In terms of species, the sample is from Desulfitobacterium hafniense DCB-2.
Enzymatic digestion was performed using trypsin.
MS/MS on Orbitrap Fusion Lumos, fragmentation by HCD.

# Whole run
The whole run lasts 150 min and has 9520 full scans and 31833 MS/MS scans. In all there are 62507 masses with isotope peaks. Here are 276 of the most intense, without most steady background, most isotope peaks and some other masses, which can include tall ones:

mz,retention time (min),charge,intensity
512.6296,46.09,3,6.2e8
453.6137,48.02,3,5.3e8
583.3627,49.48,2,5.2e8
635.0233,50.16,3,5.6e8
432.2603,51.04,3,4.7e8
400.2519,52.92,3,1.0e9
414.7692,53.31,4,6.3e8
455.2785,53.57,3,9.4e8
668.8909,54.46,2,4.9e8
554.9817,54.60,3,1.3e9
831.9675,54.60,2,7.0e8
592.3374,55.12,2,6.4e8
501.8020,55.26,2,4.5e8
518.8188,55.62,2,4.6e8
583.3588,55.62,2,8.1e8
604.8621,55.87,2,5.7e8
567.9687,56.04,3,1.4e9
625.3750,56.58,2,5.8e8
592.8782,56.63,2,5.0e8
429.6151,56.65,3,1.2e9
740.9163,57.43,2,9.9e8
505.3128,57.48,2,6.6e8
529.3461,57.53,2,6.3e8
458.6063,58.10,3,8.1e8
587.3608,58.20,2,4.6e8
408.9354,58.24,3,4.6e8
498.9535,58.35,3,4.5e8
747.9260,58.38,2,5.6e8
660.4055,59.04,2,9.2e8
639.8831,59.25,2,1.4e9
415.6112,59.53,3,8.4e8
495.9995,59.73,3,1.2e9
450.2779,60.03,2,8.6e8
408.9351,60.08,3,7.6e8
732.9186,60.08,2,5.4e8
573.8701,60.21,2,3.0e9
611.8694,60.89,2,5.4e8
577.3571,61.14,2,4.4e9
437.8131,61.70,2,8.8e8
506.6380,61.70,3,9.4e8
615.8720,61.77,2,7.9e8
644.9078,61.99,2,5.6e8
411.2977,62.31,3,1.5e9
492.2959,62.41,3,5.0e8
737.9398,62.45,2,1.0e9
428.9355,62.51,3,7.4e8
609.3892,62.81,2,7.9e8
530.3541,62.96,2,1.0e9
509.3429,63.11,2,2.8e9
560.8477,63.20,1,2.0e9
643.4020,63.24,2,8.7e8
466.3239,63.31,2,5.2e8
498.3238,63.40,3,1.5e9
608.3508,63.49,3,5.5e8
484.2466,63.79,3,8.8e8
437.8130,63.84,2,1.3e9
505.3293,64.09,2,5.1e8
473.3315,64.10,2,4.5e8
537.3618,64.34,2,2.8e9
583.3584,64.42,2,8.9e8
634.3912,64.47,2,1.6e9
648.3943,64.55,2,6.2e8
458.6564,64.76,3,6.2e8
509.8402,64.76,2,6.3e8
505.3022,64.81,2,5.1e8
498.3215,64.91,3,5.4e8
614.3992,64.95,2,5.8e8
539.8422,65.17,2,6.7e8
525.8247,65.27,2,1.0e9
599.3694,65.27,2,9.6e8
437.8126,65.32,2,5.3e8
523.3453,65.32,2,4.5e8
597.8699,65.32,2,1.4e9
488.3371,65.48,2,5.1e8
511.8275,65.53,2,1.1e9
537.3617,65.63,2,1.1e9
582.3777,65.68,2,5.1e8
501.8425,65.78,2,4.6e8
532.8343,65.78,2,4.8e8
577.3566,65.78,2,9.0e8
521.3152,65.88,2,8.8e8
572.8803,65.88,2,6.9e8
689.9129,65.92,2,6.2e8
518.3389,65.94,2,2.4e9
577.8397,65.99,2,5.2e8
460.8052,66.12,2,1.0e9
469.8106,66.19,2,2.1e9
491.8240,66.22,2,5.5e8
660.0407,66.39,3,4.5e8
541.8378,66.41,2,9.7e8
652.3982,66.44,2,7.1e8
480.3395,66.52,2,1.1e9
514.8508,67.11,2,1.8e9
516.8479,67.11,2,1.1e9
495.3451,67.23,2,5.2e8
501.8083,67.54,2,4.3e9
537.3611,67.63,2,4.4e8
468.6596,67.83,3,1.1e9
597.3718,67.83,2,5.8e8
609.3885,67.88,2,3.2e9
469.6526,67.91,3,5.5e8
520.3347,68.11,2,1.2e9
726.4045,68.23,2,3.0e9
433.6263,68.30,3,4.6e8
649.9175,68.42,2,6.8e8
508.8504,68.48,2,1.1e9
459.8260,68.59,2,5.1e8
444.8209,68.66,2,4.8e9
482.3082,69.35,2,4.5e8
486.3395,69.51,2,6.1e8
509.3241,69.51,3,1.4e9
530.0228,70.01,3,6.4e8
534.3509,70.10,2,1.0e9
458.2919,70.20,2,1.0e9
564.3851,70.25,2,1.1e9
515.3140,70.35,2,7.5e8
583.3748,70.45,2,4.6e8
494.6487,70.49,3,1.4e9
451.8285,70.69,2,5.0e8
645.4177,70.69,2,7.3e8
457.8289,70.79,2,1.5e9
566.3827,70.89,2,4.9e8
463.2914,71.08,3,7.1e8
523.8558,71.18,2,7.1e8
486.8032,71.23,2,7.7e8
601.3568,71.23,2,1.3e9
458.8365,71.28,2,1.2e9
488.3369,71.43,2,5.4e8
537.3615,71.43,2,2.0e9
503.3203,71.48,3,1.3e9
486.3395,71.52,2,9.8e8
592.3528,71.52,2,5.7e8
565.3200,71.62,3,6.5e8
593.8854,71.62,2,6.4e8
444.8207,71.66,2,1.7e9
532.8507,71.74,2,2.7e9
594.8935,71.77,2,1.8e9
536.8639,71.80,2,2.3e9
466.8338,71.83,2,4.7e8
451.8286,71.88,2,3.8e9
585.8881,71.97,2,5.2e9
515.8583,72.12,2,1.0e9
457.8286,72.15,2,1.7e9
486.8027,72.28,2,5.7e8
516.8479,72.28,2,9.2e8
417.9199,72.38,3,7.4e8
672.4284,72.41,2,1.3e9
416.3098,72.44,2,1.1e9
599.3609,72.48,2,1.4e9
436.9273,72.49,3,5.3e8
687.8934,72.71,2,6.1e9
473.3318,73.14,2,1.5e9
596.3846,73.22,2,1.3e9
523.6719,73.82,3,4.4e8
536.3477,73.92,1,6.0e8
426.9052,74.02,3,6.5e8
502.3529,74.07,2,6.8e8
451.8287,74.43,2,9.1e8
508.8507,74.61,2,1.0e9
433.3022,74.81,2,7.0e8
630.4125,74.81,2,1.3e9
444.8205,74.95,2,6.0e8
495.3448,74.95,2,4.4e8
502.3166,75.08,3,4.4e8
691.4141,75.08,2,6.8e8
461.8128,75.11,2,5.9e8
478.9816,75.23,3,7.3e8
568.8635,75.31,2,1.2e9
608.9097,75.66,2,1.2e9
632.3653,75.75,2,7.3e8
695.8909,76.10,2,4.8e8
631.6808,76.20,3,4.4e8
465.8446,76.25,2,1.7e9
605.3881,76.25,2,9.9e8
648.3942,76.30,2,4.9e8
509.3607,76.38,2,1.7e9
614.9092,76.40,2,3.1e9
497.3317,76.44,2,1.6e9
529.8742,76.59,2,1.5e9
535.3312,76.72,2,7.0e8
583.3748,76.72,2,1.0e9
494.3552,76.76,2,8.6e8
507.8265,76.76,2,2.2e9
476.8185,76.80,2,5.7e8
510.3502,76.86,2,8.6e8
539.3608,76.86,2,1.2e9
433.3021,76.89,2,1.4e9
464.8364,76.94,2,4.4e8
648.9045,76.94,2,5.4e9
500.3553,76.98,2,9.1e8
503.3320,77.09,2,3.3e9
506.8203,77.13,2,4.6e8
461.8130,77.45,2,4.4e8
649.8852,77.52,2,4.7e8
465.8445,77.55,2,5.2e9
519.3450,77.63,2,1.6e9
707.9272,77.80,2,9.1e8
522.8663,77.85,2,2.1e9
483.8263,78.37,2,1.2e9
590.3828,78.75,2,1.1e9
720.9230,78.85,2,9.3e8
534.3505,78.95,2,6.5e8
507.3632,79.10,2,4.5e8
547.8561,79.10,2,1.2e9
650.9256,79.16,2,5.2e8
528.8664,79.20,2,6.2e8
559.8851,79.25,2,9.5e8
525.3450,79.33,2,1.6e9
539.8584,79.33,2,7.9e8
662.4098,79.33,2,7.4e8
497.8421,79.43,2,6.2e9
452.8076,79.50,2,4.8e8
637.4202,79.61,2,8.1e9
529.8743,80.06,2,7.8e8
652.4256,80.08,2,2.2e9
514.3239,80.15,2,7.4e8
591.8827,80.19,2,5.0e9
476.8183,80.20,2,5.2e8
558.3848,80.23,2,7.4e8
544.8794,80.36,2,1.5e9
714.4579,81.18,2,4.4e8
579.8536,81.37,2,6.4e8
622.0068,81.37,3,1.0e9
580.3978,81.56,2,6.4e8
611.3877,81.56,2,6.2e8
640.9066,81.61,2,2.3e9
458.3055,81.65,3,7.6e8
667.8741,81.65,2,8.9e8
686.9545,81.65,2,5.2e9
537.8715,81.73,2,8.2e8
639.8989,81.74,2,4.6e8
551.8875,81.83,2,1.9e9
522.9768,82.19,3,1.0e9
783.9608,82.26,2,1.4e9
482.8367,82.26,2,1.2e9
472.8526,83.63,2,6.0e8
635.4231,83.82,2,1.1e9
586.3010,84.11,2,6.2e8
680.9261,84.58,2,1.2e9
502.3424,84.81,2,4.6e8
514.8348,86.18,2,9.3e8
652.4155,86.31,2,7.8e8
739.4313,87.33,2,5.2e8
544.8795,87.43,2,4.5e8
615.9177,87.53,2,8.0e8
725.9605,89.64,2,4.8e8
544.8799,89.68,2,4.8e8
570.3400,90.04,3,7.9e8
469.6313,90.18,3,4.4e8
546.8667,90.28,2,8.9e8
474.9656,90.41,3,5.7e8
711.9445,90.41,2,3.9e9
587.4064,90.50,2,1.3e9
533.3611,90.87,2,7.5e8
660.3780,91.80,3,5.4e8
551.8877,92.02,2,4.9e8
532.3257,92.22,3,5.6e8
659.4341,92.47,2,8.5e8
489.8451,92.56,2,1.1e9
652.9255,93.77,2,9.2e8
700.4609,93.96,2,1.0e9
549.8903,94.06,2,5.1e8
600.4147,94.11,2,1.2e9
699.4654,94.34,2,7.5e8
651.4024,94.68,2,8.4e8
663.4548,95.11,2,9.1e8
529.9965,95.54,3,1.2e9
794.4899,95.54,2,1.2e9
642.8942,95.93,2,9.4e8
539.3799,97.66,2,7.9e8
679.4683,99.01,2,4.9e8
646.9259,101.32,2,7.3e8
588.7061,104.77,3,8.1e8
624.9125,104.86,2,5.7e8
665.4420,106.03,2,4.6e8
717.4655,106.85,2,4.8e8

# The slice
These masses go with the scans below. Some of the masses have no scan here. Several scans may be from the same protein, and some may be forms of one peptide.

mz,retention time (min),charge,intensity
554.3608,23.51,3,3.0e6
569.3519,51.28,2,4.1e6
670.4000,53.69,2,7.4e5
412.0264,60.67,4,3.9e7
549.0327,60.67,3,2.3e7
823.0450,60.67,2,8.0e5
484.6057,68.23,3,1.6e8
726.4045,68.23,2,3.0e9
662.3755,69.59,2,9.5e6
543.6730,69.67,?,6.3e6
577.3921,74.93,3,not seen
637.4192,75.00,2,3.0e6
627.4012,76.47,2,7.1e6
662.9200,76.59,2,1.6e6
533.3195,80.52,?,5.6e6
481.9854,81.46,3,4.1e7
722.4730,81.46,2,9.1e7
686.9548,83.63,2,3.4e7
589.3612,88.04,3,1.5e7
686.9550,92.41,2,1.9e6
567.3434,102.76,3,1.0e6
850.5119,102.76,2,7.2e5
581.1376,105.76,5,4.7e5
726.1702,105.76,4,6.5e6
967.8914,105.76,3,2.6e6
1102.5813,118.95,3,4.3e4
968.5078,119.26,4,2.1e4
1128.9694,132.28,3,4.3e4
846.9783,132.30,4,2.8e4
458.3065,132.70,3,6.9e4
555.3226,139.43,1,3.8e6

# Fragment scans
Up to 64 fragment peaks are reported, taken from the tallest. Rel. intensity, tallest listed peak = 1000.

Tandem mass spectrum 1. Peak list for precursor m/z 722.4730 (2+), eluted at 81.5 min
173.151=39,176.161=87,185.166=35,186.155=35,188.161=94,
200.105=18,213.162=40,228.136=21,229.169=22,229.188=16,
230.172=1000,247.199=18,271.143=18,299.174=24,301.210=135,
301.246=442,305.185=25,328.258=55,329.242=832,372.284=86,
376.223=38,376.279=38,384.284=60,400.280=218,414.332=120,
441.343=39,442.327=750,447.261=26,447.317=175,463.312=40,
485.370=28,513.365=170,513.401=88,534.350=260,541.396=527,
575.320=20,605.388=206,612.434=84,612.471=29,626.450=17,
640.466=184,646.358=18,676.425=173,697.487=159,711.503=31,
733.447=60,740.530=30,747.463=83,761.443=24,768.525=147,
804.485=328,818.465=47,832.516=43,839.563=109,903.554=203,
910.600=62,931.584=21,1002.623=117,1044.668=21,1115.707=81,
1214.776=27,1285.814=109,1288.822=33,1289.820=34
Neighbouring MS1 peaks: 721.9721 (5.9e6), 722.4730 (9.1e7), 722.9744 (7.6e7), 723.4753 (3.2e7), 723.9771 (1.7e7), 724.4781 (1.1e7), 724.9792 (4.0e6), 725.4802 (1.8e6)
Matches: {"(tmt)-VIVVGAAASK(tmt)A": 0.99}
From: Putative cell wall binding repeat 2-containing protein (Dhaf_4483, B8FWI6)
Ions assigned:
185.166 internal IV-CO
200.105 internal GAA
213.162 internal IV
228.136 internal VGA
230.172 cleaved tag
271.143 internal GAAA
299.174 internal VGAA
301.246 a1
329.242 b1
414.332 a2
442.327 b2
447.317 y2
513.401 a3
534.350 y3
541.396 b3
605.388 y4
612.471 a4
640.466 b4
676.425 y5
697.487 b5
740.530 a6
747.463 y6
768.525 b6
804.485 y7
839.563 b7
903.554 y8
910.600 b8
1002.623 y9
1115.707 y10

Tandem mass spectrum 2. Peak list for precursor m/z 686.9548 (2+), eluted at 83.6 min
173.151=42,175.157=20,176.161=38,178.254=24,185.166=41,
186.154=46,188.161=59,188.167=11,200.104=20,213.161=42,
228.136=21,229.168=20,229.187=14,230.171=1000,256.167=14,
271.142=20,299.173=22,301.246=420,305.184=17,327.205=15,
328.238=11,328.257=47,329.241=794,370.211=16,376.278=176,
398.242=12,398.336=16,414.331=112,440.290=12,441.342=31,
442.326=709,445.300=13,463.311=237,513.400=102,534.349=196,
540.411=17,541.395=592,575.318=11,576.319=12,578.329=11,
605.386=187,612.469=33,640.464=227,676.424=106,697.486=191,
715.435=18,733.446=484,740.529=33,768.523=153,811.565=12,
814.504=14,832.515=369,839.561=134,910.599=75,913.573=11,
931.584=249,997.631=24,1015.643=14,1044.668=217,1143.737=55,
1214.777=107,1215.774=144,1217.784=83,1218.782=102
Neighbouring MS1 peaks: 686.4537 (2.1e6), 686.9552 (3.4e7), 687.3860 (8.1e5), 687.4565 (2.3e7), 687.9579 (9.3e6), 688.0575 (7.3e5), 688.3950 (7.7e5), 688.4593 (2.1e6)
Against scan 1, the neutral mass is about 71.04 Da lighter. The peaks in common include scan 1's b1, b2, b3, b4, b5, b6, b7 and b8. Moved by the same mass: scan 1's y2 to 376.278 (y1 here), y3 to 463.311 (y2 here), y4 to 534.349 (y3 here), y5 to 605.386 (y4 here), y6 to 676.424 (y5 here).
Matches: {"(tmt)-VIVVGAAASK(tmt)": 0.99}
From: Putative cell wall binding repeat 2-containing protein (Dhaf_4483, B8FWI6)
Ions assigned:
185.166 internal IV-CO
200.104 internal GAA
213.161 internal IV
228.136 internal VGA
230.171 cleaved tag
256.167 internal VVG
271.142 internal GAAA
299.173 internal VGAA
301.246 a1
327.205 internal VVGA
329.241 b1
376.278 y1
414.331 a2
442.326 b2
445.300 y2-H2O
463.311 y2
513.400 a3
534.349 y3
541.395 b3
605.386 y4
612.469 a4
640.464 b4
676.424 y5
697.486 b5
715.435 y6-H2O
733.446 y6
740.529 a6
768.523 b6
811.565 a7
814.504 y7-H2O
832.515 y7
839.561 b7
910.599 b8
913.573 y8-H2O
931.584 y8
997.631 b9
1044.668 y9

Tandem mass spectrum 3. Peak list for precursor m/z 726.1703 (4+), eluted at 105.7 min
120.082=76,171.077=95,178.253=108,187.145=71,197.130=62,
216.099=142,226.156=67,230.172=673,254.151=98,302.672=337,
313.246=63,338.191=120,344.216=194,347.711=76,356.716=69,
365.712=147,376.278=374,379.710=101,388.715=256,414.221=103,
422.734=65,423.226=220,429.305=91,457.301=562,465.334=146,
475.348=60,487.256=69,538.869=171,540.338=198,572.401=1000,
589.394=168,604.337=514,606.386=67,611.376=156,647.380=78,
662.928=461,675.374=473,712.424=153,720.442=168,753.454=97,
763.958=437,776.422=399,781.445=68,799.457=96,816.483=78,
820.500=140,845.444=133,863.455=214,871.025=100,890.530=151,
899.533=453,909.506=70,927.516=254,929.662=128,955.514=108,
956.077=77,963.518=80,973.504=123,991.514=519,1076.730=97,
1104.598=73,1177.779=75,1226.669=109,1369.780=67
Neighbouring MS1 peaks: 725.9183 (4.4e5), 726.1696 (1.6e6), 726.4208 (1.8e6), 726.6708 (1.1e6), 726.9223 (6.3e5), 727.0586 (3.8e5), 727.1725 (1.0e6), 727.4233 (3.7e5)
Matches: {"(tmt)-NLM(ox)ATSQIGTLSDFTFK(tmt)PVK(tmt)": 0.99}
From: Putative cell wall binding repeat 2-containing protein (Dhaf_4483, B8FWI6)
Ions assigned:
120.082 Imm-F
197.130 internal PV
216.099 internal SQ
230.172 cleaved tag
344.216 b1
376.278 y1
429.305 a2
457.301 b2
465.334 y4²⁺
475.348 y2
538.869 y5²⁺
540.338 b3-CH4SO
572.401 y3
589.394 y6²⁺
604.337 b3
606.386 internal TFK(tmt)
611.376 b4-CH4SO
647.380 a4
662.928 y7²⁺
675.374 b4
712.424 b5-CH4SO
720.442 y8²⁺
753.454 internal FTFK(tmt)
763.958 y9²⁺
776.422 b5
799.457 b6-CH4SO
820.500 y10²⁺
845.444 b6-H2O
863.455 b6
871.025 y11²⁺
890.530 y12-H2O²⁺
899.533 y12²⁺
927.516 b7-CH4SO
929.662 y4
956.077 y13²⁺
963.518 a7
973.504 b7-H2O
991.514 b7
1076.730 y5
1104.598 b8
1177.779 y6

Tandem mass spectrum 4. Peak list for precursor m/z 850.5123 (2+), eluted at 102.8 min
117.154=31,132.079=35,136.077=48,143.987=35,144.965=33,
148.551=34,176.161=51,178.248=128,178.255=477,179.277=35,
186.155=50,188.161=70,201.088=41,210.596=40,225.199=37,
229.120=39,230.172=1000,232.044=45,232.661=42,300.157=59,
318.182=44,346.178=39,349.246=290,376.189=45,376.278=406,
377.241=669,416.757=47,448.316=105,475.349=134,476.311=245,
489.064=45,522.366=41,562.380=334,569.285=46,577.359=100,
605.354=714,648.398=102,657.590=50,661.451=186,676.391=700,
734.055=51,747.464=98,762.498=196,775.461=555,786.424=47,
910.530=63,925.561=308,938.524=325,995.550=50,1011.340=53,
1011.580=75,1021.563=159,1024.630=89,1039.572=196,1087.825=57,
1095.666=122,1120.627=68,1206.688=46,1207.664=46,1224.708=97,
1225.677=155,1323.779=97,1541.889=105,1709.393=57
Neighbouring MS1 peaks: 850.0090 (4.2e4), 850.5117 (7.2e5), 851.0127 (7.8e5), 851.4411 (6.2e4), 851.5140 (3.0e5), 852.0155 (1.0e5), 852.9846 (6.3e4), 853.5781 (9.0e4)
Matches: {"(tmt)-FVEAVYTVSVK(tmt)": 0.99}
From: Putative cell wall binding repeat 2-containing protein (Dhaf_4483, B8FWI6)
Ions assigned:
136.077 Imm-Y
201.088 internal EA
229.120 internal VE
230.172 cleaved tag
300.157 internal VEA
349.246 a1
376.278 y1
377.241 b1
448.316 a2
475.349 y2
476.311 b2
562.380 y3
577.359 a3
605.354 b3
648.398 a4
661.451 y4
676.391 b4
747.464 a5
762.498 y5
775.461 b5
910.530 a6
925.561 y6
938.524 b6
1011.580 a7
1021.563 b7-H2O
1024.630 y7
1039.572 b7
1095.666 y8
1120.627 b8-H2O
1207.664 b9-H2O
1224.708 y9
1225.677 b9
1323.779 y10

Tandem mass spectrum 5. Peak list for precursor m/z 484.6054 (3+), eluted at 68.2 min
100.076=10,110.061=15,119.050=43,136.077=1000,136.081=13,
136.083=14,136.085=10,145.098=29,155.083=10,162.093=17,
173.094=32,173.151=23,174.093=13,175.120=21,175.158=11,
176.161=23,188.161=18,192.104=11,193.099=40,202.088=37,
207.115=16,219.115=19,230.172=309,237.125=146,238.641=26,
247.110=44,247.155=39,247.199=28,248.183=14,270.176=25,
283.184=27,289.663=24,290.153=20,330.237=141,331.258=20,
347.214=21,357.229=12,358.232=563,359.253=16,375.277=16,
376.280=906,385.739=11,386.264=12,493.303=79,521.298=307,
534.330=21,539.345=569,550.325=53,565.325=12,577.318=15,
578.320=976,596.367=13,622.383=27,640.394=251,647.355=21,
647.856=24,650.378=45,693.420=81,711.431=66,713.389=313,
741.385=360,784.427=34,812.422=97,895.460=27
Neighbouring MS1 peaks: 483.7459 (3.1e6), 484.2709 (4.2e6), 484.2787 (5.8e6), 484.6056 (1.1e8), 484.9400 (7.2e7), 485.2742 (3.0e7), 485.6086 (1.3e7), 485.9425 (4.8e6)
Matches: {"(tmt)-QYGYATYK(tmt)": 0.99}
From: Putative cell wall binding repeat 2-containing protein (Dhaf_4483, B8FWI6)
Ions assigned:
136.077 Imm-Y
145.098 internal AT-CO
155.083 internal AT-H2O
173.094 internal AT
230.172 cleaved tag
270.176 y2²⁺
330.237 a1
347.214 y4-H2O²⁺
358.232 b1
359.253 y1-NH3
376.280 y1
493.303 a2
521.298 b2
539.345 y2
550.325 a3
578.320 b3
622.383 y3-H2O
640.394 y3
693.420 y4-H2O
711.431 y4
713.389 a4
741.385 b4
784.427 a5
812.422 b5
895.460 b6-H2O

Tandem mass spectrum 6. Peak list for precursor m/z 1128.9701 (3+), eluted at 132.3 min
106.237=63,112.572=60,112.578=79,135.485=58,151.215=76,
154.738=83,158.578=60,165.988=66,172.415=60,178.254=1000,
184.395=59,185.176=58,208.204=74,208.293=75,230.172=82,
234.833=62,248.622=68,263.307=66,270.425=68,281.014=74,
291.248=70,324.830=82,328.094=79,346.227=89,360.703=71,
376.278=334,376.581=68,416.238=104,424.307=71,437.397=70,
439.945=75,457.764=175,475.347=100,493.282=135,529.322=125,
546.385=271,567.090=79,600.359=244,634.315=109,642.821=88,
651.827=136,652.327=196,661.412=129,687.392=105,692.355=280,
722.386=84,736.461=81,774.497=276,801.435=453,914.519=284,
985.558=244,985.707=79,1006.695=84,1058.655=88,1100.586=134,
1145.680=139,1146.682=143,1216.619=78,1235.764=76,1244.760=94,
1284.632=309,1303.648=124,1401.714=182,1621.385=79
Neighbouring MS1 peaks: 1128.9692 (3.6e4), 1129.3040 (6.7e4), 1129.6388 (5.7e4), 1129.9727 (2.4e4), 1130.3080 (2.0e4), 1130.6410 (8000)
Matches: {"(tmt)-ADIASNLADDSVVVALGGTAAVSNAVIDAVK(tmt)": 0.99}
From: Putative cell wall binding repeat 2-containing protein (Dhaf_4483, B8FWI6)
Ions assigned:
230.172 cleaved tag
376.278 y1
416.238 b2
475.347 y2
529.322 b3
546.385 y3
600.359 b4
661.412 y4
687.392 b5
774.497 y5
801.435 b6
914.519 b7
985.558 b8
1058.655 y8
1100.586 b9
1145.680 y9
1146.682 y9 isotope
1244.760 y10
1284.632 b11-H2O
1401.714 b12

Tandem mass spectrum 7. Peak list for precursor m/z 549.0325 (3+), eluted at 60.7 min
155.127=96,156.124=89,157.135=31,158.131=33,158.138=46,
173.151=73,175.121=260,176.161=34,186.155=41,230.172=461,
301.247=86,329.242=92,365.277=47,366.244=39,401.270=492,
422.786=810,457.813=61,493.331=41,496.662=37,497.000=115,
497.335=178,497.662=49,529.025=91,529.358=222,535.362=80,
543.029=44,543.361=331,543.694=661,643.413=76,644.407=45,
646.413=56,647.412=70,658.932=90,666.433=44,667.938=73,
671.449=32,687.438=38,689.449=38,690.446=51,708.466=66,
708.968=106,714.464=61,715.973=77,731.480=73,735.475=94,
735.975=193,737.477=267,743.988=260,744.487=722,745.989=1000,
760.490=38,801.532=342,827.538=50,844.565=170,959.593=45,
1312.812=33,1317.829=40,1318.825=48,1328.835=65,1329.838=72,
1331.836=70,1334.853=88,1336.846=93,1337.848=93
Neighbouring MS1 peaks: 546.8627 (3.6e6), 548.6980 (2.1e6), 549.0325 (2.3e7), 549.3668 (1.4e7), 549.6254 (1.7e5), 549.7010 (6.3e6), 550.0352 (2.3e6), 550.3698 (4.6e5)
Matches: {"(tmt)-VK(tmt)DIAGAK(tmt)R": 0.99}
From: Putative cell wall binding repeat 2-containing protein (Dhaf_4483, B8FWI6)
Ions assigned:
175.121 y1
230.172 cleaved tag
301.247 a1
329.242 b1
366.244 y5²⁺
401.270 b3²⁺
422.786 y6²⁺
457.813 b4²⁺
493.331 b5²⁺
543.029 precursor-H2O³⁺
543.361 precursor-NH3³⁺
643.413 y4-NH3
658.932 y8²⁺
731.480 y5
801.532 b3
827.538 y6-NH3
844.565 y6
959.593 y7

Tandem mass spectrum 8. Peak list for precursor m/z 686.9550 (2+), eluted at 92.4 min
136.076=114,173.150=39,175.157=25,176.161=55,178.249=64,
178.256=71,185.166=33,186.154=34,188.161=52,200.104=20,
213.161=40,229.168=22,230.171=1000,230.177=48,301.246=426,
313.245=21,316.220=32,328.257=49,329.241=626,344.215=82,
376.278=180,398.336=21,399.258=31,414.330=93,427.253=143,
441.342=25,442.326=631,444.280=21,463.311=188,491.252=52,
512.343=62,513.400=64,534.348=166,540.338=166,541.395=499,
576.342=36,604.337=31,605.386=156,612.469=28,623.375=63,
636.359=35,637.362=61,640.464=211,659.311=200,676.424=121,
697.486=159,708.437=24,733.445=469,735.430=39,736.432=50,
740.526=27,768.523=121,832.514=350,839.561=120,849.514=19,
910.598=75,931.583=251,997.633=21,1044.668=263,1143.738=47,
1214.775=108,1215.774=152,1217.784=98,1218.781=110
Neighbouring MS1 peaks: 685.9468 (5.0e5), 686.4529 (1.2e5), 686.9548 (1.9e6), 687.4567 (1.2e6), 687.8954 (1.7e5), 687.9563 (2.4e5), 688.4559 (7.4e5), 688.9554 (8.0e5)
Same precursor as scan 2, but 9 min later. The peaks in common include that scan's y2, y3, y4, y5, y6, y7, y8 and y9.
Matches: {"(tmt)-VIVVGAAASK(tmt)": 0.99}
From: Putative cell wall binding repeat 2-containing protein (Dhaf_4483, B8FWI6)
Ions assigned:
185.166 internal IV-CO
200.104 internal GAA
213.161 internal IV
230.171 cleaved tag
301.246 a1
329.241 b1
376.278 y1
414.330 a2
442.326 b2
463.311 y2
513.400 a3
534.348 y3
541.395 b3
605.386 y4
612.469 a4
640.464 b4
676.424 y5
697.486 b5
733.445 y6
740.526 a6
768.523 b6
832.514 y7
839.561 b7
910.598 b8
931.583 y8
997.633 b9
1044.668 y9

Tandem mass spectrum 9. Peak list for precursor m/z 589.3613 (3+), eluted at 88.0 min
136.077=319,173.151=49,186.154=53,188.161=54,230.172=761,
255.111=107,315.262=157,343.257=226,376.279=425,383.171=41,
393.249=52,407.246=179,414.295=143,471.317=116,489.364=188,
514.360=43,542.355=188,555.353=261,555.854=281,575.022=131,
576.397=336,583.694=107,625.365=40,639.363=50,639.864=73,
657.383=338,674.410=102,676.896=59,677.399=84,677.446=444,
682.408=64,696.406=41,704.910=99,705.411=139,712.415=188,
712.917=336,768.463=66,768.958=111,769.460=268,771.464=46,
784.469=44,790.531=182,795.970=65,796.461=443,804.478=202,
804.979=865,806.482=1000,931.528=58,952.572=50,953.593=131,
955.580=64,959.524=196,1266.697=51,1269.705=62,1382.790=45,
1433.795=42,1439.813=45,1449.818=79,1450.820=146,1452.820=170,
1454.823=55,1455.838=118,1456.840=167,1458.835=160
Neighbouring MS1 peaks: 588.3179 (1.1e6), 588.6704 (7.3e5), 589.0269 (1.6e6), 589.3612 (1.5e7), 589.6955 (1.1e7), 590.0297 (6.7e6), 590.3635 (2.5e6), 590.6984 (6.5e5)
Matches: {"(tmt)-LAGADRYLTSIK(tmt)": 0.99}
From: Putative cell wall binding repeat 2-containing protein (Dhaf_4483, B8FWI6)
Ions assigned:
136.077 Imm-Y
230.172 cleaved tag
315.262 a1
343.257 b1
376.279 y1
407.246 b6²⁺
414.295 b2
471.317 b3
489.364 y2
514.360 a4
542.355 b4
555.353 y7²⁺
555.854 y7²⁺ isotope
576.397 y3
639.363 b10²⁺
639.864 b10²⁺ isotope
657.383 b5
676.896 y10²⁺
677.399 y10²⁺ isotope
677.446 y4
712.415 y11²⁺
790.531 y5
796.461 b6-NH3
953.593 y6
959.524 b7-NH3

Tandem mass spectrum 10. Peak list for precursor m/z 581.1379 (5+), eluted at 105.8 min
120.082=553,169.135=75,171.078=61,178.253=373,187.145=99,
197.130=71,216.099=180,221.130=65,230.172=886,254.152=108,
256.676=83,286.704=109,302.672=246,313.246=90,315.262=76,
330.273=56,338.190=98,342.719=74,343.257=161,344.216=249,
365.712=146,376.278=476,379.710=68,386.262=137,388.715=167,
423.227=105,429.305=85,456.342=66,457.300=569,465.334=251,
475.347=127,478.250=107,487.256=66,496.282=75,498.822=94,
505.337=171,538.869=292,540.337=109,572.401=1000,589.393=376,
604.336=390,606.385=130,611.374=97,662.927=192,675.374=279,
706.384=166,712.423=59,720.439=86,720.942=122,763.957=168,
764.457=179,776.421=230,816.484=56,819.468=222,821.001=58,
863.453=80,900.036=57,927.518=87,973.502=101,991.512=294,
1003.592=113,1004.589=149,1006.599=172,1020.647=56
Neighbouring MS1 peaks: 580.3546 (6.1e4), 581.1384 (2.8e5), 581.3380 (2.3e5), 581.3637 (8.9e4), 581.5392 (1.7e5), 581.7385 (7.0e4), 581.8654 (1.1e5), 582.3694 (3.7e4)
Same neutral mass as scan 3, in a different charge state and at about the same time. Recurring here: that scan's y2, y3, y4²⁺, y5²⁺, y6²⁺, y7²⁺, y8²⁺ and y9²⁺.
Matches: {"(tmt)-NLM(ox)ATSQIGTLSDFTFK(tmt)PVK(tmt)": 0.99}
From: Putative cell wall binding repeat 2-containing protein (Dhaf_4483, B8FWI6)
Ions assigned:
120.082 Imm-F
169.135 internal PV-CO
197.130 internal PV
216.099 internal SQ
230.172 cleaved tag
286.704 y3²⁺
344.216 b1
376.278 y1
429.305 a2
457.300 b2
465.334 y4²⁺
475.347 y2
505.337 internal FK(tmt)
538.869 y5²⁺
540.337 b3-CH4SO
572.401 y3
589.393 y6²⁺
604.336 b3
606.385 internal TFK(tmt)
611.374 b4-CH4SO
662.927 y7²⁺
675.374 b4
712.423 b5-CH4SO
720.439 y8²⁺
720.942 y8²⁺ isotope
763.957 y9²⁺
764.457 y9²⁺ isotope
776.421 b5
863.453 b6
927.518 b7-CH4SO
973.502 b7-H2O
991.512 b7

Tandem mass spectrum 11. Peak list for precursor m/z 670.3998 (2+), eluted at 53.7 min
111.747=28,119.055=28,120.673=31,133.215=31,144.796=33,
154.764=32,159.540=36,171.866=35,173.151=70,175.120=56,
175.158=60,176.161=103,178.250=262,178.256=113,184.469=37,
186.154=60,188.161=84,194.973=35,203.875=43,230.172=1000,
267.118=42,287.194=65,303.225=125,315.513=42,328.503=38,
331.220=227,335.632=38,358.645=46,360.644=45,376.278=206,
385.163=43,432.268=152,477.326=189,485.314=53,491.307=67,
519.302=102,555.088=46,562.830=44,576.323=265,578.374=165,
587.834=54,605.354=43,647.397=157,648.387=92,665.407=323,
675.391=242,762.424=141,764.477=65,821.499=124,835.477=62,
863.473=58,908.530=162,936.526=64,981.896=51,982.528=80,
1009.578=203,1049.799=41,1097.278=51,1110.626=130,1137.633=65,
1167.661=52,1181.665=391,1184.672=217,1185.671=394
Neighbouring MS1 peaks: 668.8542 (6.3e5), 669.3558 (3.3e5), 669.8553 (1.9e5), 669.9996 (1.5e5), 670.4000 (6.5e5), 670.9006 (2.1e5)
Matches: {"(tmt)-TTSGVSTTK(tmt)": 0.99}
From: Putative cell wall binding repeat 2-containing protein (Dhaf_4483, B8FWI6)
Ions assigned:
230.172 cleaved tag
303.225 a1
331.220 b1
376.278 y1
432.268 b2
477.326 y2
491.307 a3
519.302 b3
576.323 b4
578.374 y3
647.397 y4-H2O
648.387 y4-NH3
665.407 y4
675.391 b5
762.424 b6
764.477 y5
821.499 y6
835.477 a7
863.473 b7
908.530 y7
1009.578 y8

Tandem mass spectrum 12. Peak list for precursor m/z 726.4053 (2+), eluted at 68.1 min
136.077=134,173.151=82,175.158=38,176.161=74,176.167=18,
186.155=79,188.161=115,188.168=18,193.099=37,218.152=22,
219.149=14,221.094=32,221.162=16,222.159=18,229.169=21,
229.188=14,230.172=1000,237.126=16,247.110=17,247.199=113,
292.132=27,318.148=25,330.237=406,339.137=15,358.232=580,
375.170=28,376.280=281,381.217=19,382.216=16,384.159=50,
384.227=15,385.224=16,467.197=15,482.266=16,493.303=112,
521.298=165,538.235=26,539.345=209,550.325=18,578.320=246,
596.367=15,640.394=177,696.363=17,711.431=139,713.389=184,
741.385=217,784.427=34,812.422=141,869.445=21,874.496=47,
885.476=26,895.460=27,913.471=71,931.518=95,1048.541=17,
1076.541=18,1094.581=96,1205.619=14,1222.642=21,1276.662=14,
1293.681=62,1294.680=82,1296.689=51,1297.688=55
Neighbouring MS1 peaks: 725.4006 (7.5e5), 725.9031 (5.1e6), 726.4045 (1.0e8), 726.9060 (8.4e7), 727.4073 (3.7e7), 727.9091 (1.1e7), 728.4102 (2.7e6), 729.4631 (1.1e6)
The same neutral mass as scan 5, at another charge and at about the same time. Recurring here: scan 5's b2, b3, b4, b5, y1, y2, y3 and y4.
Matches: {"(tmt)-QYGYATYK(tmt)": 0.99}
From: Putative cell wall binding repeat 2-containing protein (Dhaf_4483, B8FWI6)
Ions assigned:
136.077 Imm-Y
193.099 internal YG-CO
221.094 internal YG
230.172 cleaved tag
292.132 internal GYA
330.237 a1
358.232 b1
376.280 y1
384.159 internal YGY
493.303 a2
521.298 b2
539.345 y2
550.325 a3
578.320 b3
640.394 y3
711.431 y4
713.389 a4
741.385 b4
784.427 a5
812.422 b5
874.496 y5
885.476 a6
895.460 b6-H2O
913.471 b6
931.518 y6
1048.541 a7
1076.541 b7
1094.581 y7

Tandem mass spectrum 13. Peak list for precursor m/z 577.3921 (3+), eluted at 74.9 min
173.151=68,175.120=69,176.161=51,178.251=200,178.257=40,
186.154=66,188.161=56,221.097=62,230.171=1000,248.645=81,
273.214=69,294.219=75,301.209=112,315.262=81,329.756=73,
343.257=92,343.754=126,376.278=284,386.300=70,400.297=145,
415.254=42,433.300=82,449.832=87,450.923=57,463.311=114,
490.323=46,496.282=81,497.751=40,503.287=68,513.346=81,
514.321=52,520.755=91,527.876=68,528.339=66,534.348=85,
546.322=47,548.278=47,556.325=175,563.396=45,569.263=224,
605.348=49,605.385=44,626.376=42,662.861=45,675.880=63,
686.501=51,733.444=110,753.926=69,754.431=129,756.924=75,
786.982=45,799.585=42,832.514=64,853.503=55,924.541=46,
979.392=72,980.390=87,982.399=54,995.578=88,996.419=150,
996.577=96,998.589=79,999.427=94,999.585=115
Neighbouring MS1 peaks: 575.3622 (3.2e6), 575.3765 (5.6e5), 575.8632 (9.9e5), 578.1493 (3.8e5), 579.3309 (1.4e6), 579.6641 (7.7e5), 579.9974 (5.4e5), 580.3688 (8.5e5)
Compared with scan 8, the neutral mass is about 357.26 Da heavier. The peaks in common include scan 8's y1, y2, y3, y4, y6 and y7. Moved by the same mass: that scan's b1 to 686.501 (b2 here), b2 to 799.585 (b3 here).
Matches: {"(tmt)-K(tmt)VIVVGAAASK(tmt)": 0.99}
From: Putative cell wall binding repeat 2-containing protein (Dhaf_4483, B8FWI6)
Ions assigned:
230.171 cleaved tag
294.219 b1²⁺
343.754 b2²⁺
376.278 y1
400.297 b3²⁺
449.832 b4²⁺
463.311 y2
514.321 y9-NH3²⁺
527.876 b6²⁺
534.348 y3
563.396 b7²⁺
605.385 y4
686.501 b2
733.444 y6
799.585 b3
832.514 y7

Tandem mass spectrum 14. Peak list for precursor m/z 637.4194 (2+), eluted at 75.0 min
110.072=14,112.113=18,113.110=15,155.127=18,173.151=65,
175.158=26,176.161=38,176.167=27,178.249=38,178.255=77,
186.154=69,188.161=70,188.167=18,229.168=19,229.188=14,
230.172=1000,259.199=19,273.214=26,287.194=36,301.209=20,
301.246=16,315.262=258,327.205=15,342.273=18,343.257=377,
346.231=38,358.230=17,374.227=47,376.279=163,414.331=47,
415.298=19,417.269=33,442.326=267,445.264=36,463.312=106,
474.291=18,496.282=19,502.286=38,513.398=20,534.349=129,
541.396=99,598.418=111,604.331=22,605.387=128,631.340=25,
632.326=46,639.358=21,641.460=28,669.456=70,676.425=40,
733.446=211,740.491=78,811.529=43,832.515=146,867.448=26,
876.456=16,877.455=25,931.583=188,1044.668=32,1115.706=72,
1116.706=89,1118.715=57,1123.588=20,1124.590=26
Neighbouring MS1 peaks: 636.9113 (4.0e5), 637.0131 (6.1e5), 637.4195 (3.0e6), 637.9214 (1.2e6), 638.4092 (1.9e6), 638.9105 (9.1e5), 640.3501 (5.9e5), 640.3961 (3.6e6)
Compared with scan 2, this peptide measures about 99.07 Da lighter. Shared peaks include scan 2's y1, y2, y3, y4, y5, y6, y7 and y8. Moved by the same mass: scan 2's b2 to 343.257 (b1 here), b3 to 442.326 (b2 here), b4 to 541.396 (b3 here), b5 to 598.418 (b4 here), b6 to 669.456 (b5 here).
Matches: {"(tmt)-IVVGAAASK(tmt)": 0.99}
From: Putative cell wall binding repeat 2-containing protein (Dhaf_4483, B8FWI6)
Ions assigned:
230.172 cleaved tag
315.262 a1
327.205 internal VVGA
343.257 b1
376.279 y1
414.331 a2
442.326 b2
463.312 y2
513.398 a3
534.349 y3
541.396 b3
598.418 b4
605.387 y4
641.460 a5
669.456 b5
676.425 y5
733.446 y6
740.491 b6
811.529 b7
832.515 y7
931.583 y8

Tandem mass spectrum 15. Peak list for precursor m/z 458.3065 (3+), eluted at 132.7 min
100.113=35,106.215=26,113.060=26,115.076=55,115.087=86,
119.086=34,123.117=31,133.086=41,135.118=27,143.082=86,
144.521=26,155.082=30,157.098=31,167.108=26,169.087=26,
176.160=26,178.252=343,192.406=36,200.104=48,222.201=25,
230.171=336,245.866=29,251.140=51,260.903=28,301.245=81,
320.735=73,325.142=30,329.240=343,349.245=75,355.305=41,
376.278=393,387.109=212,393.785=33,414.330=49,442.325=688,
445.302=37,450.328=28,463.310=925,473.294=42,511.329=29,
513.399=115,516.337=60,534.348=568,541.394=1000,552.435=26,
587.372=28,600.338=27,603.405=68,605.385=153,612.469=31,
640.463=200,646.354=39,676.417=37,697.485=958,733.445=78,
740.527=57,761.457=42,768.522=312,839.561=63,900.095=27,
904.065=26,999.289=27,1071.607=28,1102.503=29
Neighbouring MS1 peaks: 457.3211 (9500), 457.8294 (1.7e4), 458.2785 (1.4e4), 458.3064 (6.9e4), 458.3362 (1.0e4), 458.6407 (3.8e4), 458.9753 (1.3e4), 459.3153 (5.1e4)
The same neutral mass as scan 8, at another charge, but 40 min later. Recurring here: scan 8's b6, b7, y1, y2, y3, y4, y5 and y6.
Matches: {"(tmt)-VIVVGAAASK(tmt)": 0.99}
From: Putative cell wall binding repeat 2-containing protein (Dhaf_4483, B8FWI6)
Ions assigned:
115.087 internal AA-CO
143.082 internal AA
157.098 internal VG
200.104 internal GAA
230.171 cleaved tag
301.245 a1
329.240 b1
376.278 y1
414.330 a2
442.325 b2
445.302 y2-H2O
463.310 y2
513.399 a3
516.337 y3-H2O
534.348 y3
541.394 b3
587.372 y4-H2O
605.385 y4
612.469 a4
640.463 b4
676.417 y5
697.485 b5
733.445 y6
740.527 a6
768.522 b6
839.561 b7

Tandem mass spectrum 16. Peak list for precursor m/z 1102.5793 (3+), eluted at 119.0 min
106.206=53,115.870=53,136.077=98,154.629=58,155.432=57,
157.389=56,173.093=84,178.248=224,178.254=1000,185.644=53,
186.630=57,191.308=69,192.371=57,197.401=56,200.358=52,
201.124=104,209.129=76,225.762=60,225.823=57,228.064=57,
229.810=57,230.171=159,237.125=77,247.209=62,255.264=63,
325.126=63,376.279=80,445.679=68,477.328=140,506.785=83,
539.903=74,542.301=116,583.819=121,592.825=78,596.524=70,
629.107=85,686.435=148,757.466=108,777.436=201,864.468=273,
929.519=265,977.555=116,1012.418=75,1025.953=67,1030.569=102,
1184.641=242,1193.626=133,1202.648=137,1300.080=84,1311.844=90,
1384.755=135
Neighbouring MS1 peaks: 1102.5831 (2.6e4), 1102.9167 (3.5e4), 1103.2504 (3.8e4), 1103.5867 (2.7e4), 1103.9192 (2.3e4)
Matches: {"(tmt)-LELTAGDTATVTYLDFTATDISGNETK(tmt)": 0.90}
From: Putative cell wall binding repeat 2-containing protein (Dhaf_4483, B8FWI6)
Ions assigned:
136.077 Imm-Y
230.171 cleaved tag
376.279 y1
477.328 y2
686.435 b4
757.466 b5
777.436 y5
864.468 y6
929.519 b7
977.555 y7
1030.569 b8
1184.641 b10-H2O
1193.626 y9
1202.648 b10
1384.755 b12-H2O

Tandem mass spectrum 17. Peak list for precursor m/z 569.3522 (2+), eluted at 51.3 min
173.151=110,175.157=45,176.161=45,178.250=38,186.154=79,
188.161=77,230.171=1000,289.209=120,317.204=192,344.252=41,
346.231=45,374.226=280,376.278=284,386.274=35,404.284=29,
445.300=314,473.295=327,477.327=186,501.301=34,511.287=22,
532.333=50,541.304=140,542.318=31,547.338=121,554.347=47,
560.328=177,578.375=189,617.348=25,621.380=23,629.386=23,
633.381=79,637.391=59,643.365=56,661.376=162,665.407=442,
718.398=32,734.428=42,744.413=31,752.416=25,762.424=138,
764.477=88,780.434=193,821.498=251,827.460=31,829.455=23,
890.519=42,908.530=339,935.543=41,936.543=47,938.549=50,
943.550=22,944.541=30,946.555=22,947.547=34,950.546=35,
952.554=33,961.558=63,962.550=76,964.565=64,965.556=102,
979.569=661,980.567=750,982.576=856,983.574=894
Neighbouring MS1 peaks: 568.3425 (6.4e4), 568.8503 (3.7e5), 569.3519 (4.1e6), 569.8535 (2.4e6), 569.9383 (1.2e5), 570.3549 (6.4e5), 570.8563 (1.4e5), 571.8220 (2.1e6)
Relative to scan 11, this peptide measures about 202.10 Da lighter. The peaks in common include scan 11's y1, y2, y3, y4, y5 and y6. Moved by the same mass: scan 11's b3 to 317.204 (b1 here), b4 to 374.226 (b2 here), b5 to 473.295 (b3 here), b6 to 560.328 (b4 here), b7 to 661.376 (b5 here).
Matches: {"(tmt)-SGVSTTK(tmt)": 0.99}
From: Putative cell wall binding repeat 2-containing protein (Dhaf_4483, B8FWI6)
Ions assigned:
230.171 cleaved tag
289.209 a1
317.204 b1
346.231 a2
374.226 b2
376.278 y1
445.300 a3
473.295 b3
477.327 y2
532.333 a4
542.318 b4-H2O
560.328 b4
578.375 y3
633.381 a5
643.365 b5-H2O
661.376 b5
665.407 y4
734.428 a6
744.413 b6-H2O
762.424 b6
764.477 y5
821.498 y6

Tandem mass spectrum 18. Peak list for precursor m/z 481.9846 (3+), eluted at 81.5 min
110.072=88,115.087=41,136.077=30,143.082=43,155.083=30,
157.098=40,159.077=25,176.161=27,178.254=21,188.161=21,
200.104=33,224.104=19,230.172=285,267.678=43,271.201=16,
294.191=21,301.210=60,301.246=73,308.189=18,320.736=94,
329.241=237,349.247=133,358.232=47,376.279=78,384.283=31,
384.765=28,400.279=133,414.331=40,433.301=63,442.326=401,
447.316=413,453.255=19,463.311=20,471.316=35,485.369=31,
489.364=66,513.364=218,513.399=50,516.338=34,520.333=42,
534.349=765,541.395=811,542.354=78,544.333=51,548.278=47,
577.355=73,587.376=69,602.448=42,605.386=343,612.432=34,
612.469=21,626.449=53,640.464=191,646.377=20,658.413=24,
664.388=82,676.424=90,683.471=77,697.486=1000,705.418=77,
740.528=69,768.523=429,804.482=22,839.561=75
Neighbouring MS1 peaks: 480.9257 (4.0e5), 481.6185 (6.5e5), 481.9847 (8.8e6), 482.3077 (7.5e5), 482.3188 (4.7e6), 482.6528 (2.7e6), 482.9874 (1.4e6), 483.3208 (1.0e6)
The same neutral mass as scan 1, at another charge and at about the same time. The peaks in common include scan 1's b5, b6, b7, y2, y3, y4, y5 and y7.
Matches: {"(tmt)-VIVVGAAASK(tmt)A": 0.99}
From: Putative cell wall binding repeat 2-containing protein (Dhaf_4483, B8FWI6)
Ions assigned:
115.087 internal AA-CO
143.082 internal AA
157.098 internal VG
159.077 internal AS
200.104 internal GAA
230.172 cleaved tag
267.678 y3²⁺
294.191 y4-H2O²⁺
301.246 a1
329.241 b1
414.331 a2
442.326 b2
447.316 y2
513.399 a3
516.338 y3-H2O
534.349 y3
541.395 b3
587.376 y4-H2O
605.386 y4
612.469 a4
640.464 b4
658.413 y5-H2O
676.424 y5
697.486 b5
740.528 a6
768.523 b6
804.482 y7
839.561 b7

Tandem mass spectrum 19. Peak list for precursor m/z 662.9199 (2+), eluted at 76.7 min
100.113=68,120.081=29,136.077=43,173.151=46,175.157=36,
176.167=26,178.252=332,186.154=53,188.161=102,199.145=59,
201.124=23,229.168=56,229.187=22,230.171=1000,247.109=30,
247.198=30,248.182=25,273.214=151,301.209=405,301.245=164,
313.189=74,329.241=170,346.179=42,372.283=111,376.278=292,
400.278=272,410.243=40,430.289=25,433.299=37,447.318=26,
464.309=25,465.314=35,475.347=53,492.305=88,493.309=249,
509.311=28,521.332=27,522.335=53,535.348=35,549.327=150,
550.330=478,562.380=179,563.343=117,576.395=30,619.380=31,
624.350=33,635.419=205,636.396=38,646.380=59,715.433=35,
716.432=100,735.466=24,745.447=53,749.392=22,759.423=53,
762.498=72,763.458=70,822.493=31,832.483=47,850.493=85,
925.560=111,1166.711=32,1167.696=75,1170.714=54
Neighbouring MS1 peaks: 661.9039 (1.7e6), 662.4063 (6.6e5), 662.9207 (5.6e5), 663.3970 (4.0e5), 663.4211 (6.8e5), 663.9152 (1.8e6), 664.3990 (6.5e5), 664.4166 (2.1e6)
Compared with scan 4, the neutral mass is about 375.18 Da lighter. Recurring here: that scan's y1, y2, y3, y5 and y6. Shifted by that mass: scan 4's b4 to 301.209 (b1 here), b5 to 400.278 (b2 here), b6 to 563.343 (b3 here), b9 to 850.493 (b6 here).
Matches: {"(tmt)-AVYTVSVK(tmt)": 0.99}
From: Putative cell wall binding repeat 2-containing protein (Dhaf_4483, B8FWI6)
Ions assigned:
136.077 Imm-Y
230.171 cleaved tag
273.214 a1
301.209 b1
372.283 a2
376.278 y1
400.278 b2
475.347 y2
535.348 a3
562.380 y3
563.343 b3
646.380 b4-H2O
735.466 a5
745.447 b5-H2O
762.498 y5
763.458 b5
822.493 a6
832.483 b6-H2O
850.493 b6
925.560 y6

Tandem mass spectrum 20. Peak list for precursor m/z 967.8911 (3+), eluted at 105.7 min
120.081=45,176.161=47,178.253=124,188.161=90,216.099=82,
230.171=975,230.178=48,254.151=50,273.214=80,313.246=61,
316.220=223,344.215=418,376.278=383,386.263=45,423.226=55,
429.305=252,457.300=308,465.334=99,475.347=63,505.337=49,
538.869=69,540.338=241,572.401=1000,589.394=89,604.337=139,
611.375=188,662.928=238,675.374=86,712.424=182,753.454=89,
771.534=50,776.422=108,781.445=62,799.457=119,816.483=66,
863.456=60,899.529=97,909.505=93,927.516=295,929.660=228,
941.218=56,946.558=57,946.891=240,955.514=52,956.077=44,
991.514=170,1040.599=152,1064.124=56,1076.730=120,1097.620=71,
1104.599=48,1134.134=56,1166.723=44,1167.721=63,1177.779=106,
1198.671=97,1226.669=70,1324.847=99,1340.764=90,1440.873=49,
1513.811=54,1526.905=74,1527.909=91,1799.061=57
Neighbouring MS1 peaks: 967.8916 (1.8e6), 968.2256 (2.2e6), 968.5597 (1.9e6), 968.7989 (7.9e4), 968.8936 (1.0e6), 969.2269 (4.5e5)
Same neutral mass as scan 3, at another charge and at about the same time. Shared peaks include scan 3's y4²⁺, y5, y5²⁺, y6, y6²⁺, y7²⁺, y12²⁺ and y13²⁺.
Matches: {"(tmt)-NLM(ox)ATSQIGTLSDFTFK(tmt)PVK(tmt)": 0.99}
From: Putative cell wall binding repeat 2-containing protein (Dhaf_4483, B8FWI6)
Ions assigned:
120.081 Imm-F
216.099 internal SQ
230.171 cleaved tag
316.220 a1
344.215 b1
376.278 y1
429.305 a2
457.300 b2
465.334 y4²⁺
475.347 y2
505.337 internal FK(tmt)
538.869 y5²⁺
540.338 b3-CH4SO
572.401 y3
589.394 y6²⁺
604.337 b3
611.375 b4-CH4SO
662.928 y7²⁺
675.374 b4
712.424 b5-CH4SO
753.454 internal FTFK(tmt)
776.422 b5
799.457 b6-CH4SO
863.456 b6
899.529 y12²⁺
927.516 b7-CH4SO
929.660 y4
946.558 precursor-CH4SO³⁺
956.077 y13²⁺
991.514 b7
1040.599 b8-CH4SO
1076.730 y5
1097.620 b9-CH4SO
1104.599 b8
1177.779 y6
1198.671 b10-CH4SO
1324.847 y7
1513.811 b13-CH4SO
1526.905 y9
1527.909 y9 isotope

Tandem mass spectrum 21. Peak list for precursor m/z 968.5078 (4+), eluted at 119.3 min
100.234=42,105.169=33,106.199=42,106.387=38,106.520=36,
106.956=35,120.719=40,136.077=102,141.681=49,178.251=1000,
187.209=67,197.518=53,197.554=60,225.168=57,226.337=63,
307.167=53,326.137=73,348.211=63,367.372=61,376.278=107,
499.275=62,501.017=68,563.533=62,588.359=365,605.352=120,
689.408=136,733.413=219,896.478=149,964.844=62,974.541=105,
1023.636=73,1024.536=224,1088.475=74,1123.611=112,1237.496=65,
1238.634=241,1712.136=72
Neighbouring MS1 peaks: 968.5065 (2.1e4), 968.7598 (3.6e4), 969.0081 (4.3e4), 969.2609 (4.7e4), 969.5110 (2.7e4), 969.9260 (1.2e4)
Matches: {"(tmt)-IFDQYQVDITNSALANNVEFQTGVGDITPDK(tmt)": 0.90}
From: Putative cell wall binding repeat 2-containing protein (Dhaf_4483, B8FWI6)
Ions assigned:
136.077 Imm-Y
376.278 y1
588.359 y3
605.352 b3
689.408 y4
733.413 b4
896.478 b5
974.541 y7
1024.536 b6
1123.611 b7
1238.634 b8

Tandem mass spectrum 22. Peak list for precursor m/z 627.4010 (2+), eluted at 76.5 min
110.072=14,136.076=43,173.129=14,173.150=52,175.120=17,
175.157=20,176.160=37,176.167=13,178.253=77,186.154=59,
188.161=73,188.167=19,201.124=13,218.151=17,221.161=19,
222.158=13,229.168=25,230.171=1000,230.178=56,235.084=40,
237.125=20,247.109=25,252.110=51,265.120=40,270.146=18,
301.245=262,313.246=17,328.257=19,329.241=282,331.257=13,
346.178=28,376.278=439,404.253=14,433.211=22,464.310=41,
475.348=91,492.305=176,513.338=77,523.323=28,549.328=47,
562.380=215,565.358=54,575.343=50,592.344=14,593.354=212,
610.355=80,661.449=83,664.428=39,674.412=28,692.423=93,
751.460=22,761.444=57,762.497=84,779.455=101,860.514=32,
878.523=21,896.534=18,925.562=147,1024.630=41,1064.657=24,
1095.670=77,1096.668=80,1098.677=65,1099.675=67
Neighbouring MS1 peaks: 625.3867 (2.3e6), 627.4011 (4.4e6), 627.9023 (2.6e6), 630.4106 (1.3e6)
Against scan 19, the neutral mass is about 71.04 Da lighter. Shared peaks include scan 19's y1, y2, y3, y5 and y6. Shifted by that mass: scan 19's b2 to 329.241 (b1 here), b3 to 492.305 (b2 here), b5 to 692.423 (b4 here), b6 to 779.455 (b5 here).
Matches: {"(tmt)-VYTVSVK(tmt)": 0.99}
From: Putative cell wall binding repeat 2-containing protein (Dhaf_4483, B8FWI6)
Ions assigned:
136.076 Imm-Y
173.129 internal TV-CO
201.124 internal TV
230.171 cleaved tag
237.125 internal YT-CO
247.109 internal YT-H2O
265.120 internal YT
301.245 a1
329.241 b1
376.278 y1
464.310 a2
475.348 y2
492.305 b2
562.380 y3
565.358 a3
575.343 b3-H2O
593.354 b3
661.449 y4
664.428 a4
674.412 b4-H2O
692.423 b4
751.460 a5
761.444 b5-H2O
762.497 y5
779.455 b5
860.514 b6-H2O
878.523 b6
925.562 y6

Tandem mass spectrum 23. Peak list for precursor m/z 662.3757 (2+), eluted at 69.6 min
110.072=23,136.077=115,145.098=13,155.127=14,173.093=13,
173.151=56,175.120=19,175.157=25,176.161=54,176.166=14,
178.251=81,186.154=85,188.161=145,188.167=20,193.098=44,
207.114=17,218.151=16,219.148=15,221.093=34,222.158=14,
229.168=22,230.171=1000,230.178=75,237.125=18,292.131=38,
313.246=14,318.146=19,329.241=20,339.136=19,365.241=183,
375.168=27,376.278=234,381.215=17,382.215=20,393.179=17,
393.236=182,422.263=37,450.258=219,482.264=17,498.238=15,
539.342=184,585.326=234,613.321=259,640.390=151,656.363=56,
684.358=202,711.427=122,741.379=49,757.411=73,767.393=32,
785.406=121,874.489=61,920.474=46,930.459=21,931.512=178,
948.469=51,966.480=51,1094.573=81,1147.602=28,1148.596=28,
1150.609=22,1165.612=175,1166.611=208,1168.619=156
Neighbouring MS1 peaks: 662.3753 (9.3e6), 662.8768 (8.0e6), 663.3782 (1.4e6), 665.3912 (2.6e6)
Against scan 5, this peptide measures about 128.06 Da lighter. Recurring here: that scan's y1, y2, y3 and y4. Moved by the same mass: that scan's b2 to 393.236 (b1 here), b3 to 450.258 (b2 here), b4 to 613.321 (b3 here), b5 to 684.358 (b4 here).
Matches: {"(tmt)-YGYATYK(tmt)": 0.99}
From: Putative cell wall binding repeat 2-containing protein (Dhaf_4483, B8FWI6)
Ions assigned:
136.077 Imm-Y
145.098 internal AT-CO
173.093 internal AT
193.098 internal GY-CO
221.093 internal GY
230.171 cleaved tag
292.131 internal GYA
365.241 a1
376.278 y1
393.179 internal GYAT
393.236 b1
422.263 a2
450.258 b2
539.342 y2
585.326 a3
613.321 b3
640.390 y3
656.363 a4
684.358 b4
711.427 y4
757.411 a5
767.393 b5-H2O
785.406 b5
874.489 y5
920.474 a6
930.459 b6-H2O
931.512 y6
948.469 b6

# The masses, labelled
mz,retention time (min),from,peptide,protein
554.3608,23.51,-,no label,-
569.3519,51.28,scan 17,(tmt)-SGVSTTK(tmt),Putative cell wall binding repeat 2-containing protein (B8FWI6)
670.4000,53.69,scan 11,(tmt)-TTSGVSTTK(tmt),Putative cell wall binding repeat 2-containing protein (B8FWI6)
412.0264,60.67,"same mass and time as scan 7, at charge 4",(tmt)-VK(tmt)DIAGAK(tmt)R,Putative cell wall binding repeat 2-containing protein (B8FWI6)
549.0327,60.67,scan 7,(tmt)-VK(tmt)DIAGAK(tmt)R,Putative cell wall binding repeat 2-containing protein (B8FWI6)
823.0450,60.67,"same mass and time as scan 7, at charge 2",(tmt)-VK(tmt)DIAGAK(tmt)R,Putative cell wall binding repeat 2-containing protein (B8FWI6)
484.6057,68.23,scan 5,(tmt)-QYGYATYK(tmt),Putative cell wall binding repeat 2-containing protein (B8FWI6)
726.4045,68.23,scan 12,(tmt)-QYGYATYK(tmt),Putative cell wall binding repeat 2-containing protein (B8FWI6)
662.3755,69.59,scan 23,(tmt)-YGYATYK(tmt),Putative cell wall binding repeat 2-containing protein (B8FWI6)
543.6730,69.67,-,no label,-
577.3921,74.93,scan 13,(tmt)-K(tmt)VIVVGAAASK(tmt),Putative cell wall binding repeat 2-containing protein (B8FWI6)
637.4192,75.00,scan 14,(tmt)-IVVGAAASK(tmt),Putative cell wall binding repeat 2-containing protein (B8FWI6)
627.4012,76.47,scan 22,(tmt)-VYTVSVK(tmt),Putative cell wall binding repeat 2-containing protein (B8FWI6)
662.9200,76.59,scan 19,(tmt)-AVYTVSVK(tmt),Putative cell wall binding repeat 2-containing protein (B8FWI6)
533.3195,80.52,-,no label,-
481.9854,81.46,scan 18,(tmt)-VIVVGAAASK(tmt)A,Putative cell wall binding repeat 2-containing protein (B8FWI6)
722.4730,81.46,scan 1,(tmt)-VIVVGAAASK(tmt)A,Putative cell wall binding repeat 2-containing protein (B8FWI6)
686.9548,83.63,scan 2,(tmt)-VIVVGAAASK(tmt),Putative cell wall binding repeat 2-containing protein (B8FWI6)
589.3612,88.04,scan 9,(tmt)-LAGADRYLTSIK(tmt),Putative cell wall binding repeat 2-containing protein (B8FWI6)
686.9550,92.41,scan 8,(tmt)-VIVVGAAASK(tmt),Putative cell wall binding repeat 2-containing protein (B8FWI6)
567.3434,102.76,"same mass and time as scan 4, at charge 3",(tmt)-FVEAVYTVSVK(tmt),Putative cell wall binding repeat 2-containing protein (B8FWI6)
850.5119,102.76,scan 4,(tmt)-FVEAVYTVSVK(tmt),Putative cell wall binding repeat 2-containing protein (B8FWI6)
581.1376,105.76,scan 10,(tmt)-NLM(ox)ATSQIGTLSDFTFK(tmt)PVK(tmt),Putative cell wall binding repeat 2-containing protein (B8FWI6)
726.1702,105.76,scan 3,(tmt)-NLM(ox)ATSQIGTLSDFTFK(tmt)PVK(tmt),Putative cell wall binding repeat 2-containing protein (B8FWI6)
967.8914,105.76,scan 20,(tmt)-NLM(ox)ATSQIGTLSDFTFK(tmt)PVK(tmt),Putative cell wall binding repeat 2-containing protein (B8FWI6)
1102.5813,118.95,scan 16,(tmt)-LELTAGDTATVTYLDFTATDISGNETK(tmt),Putative cell wall binding repeat 2-containing protein (B8FWI6)
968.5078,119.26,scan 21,(tmt)-IFDQYQVDITNSALANNVEFQTGVGDITPDK(tmt),Putative cell wall binding repeat 2-containing protein (B8FWI6)
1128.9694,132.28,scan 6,(tmt)-ADIASNLADDSVVVALGGTAAVSNAVIDAVK(tmt),Putative cell wall binding repeat 2-containing protein (B8FWI6)
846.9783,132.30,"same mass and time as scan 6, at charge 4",(tmt)-ADIASNLADDSVVVALGGTAAVSNAVIDAVK(tmt),Putative cell wall binding repeat 2-containing protein (B8FWI6)
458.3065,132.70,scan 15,(tmt)-VIVVGAAASK(tmt),Putative cell wall binding repeat 2-containing protein (B8FWI6)
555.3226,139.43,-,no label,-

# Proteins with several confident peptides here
- Scans 1, 2, 3, 4, 5, 6, 7, 8, 9, 10, 11, 12, 13, 14, 15, 16, 17, 18, 19, 20, 21, 22 and 23: 17 peptides of Putative cell wall binding repeat 2-containing protein (Dhaf_4483, B8FWI6). These scans cover residues 34-45, 107-118, 205-213, 272-302, 369-379, 420-458 and 485-540 of its 1135 residues.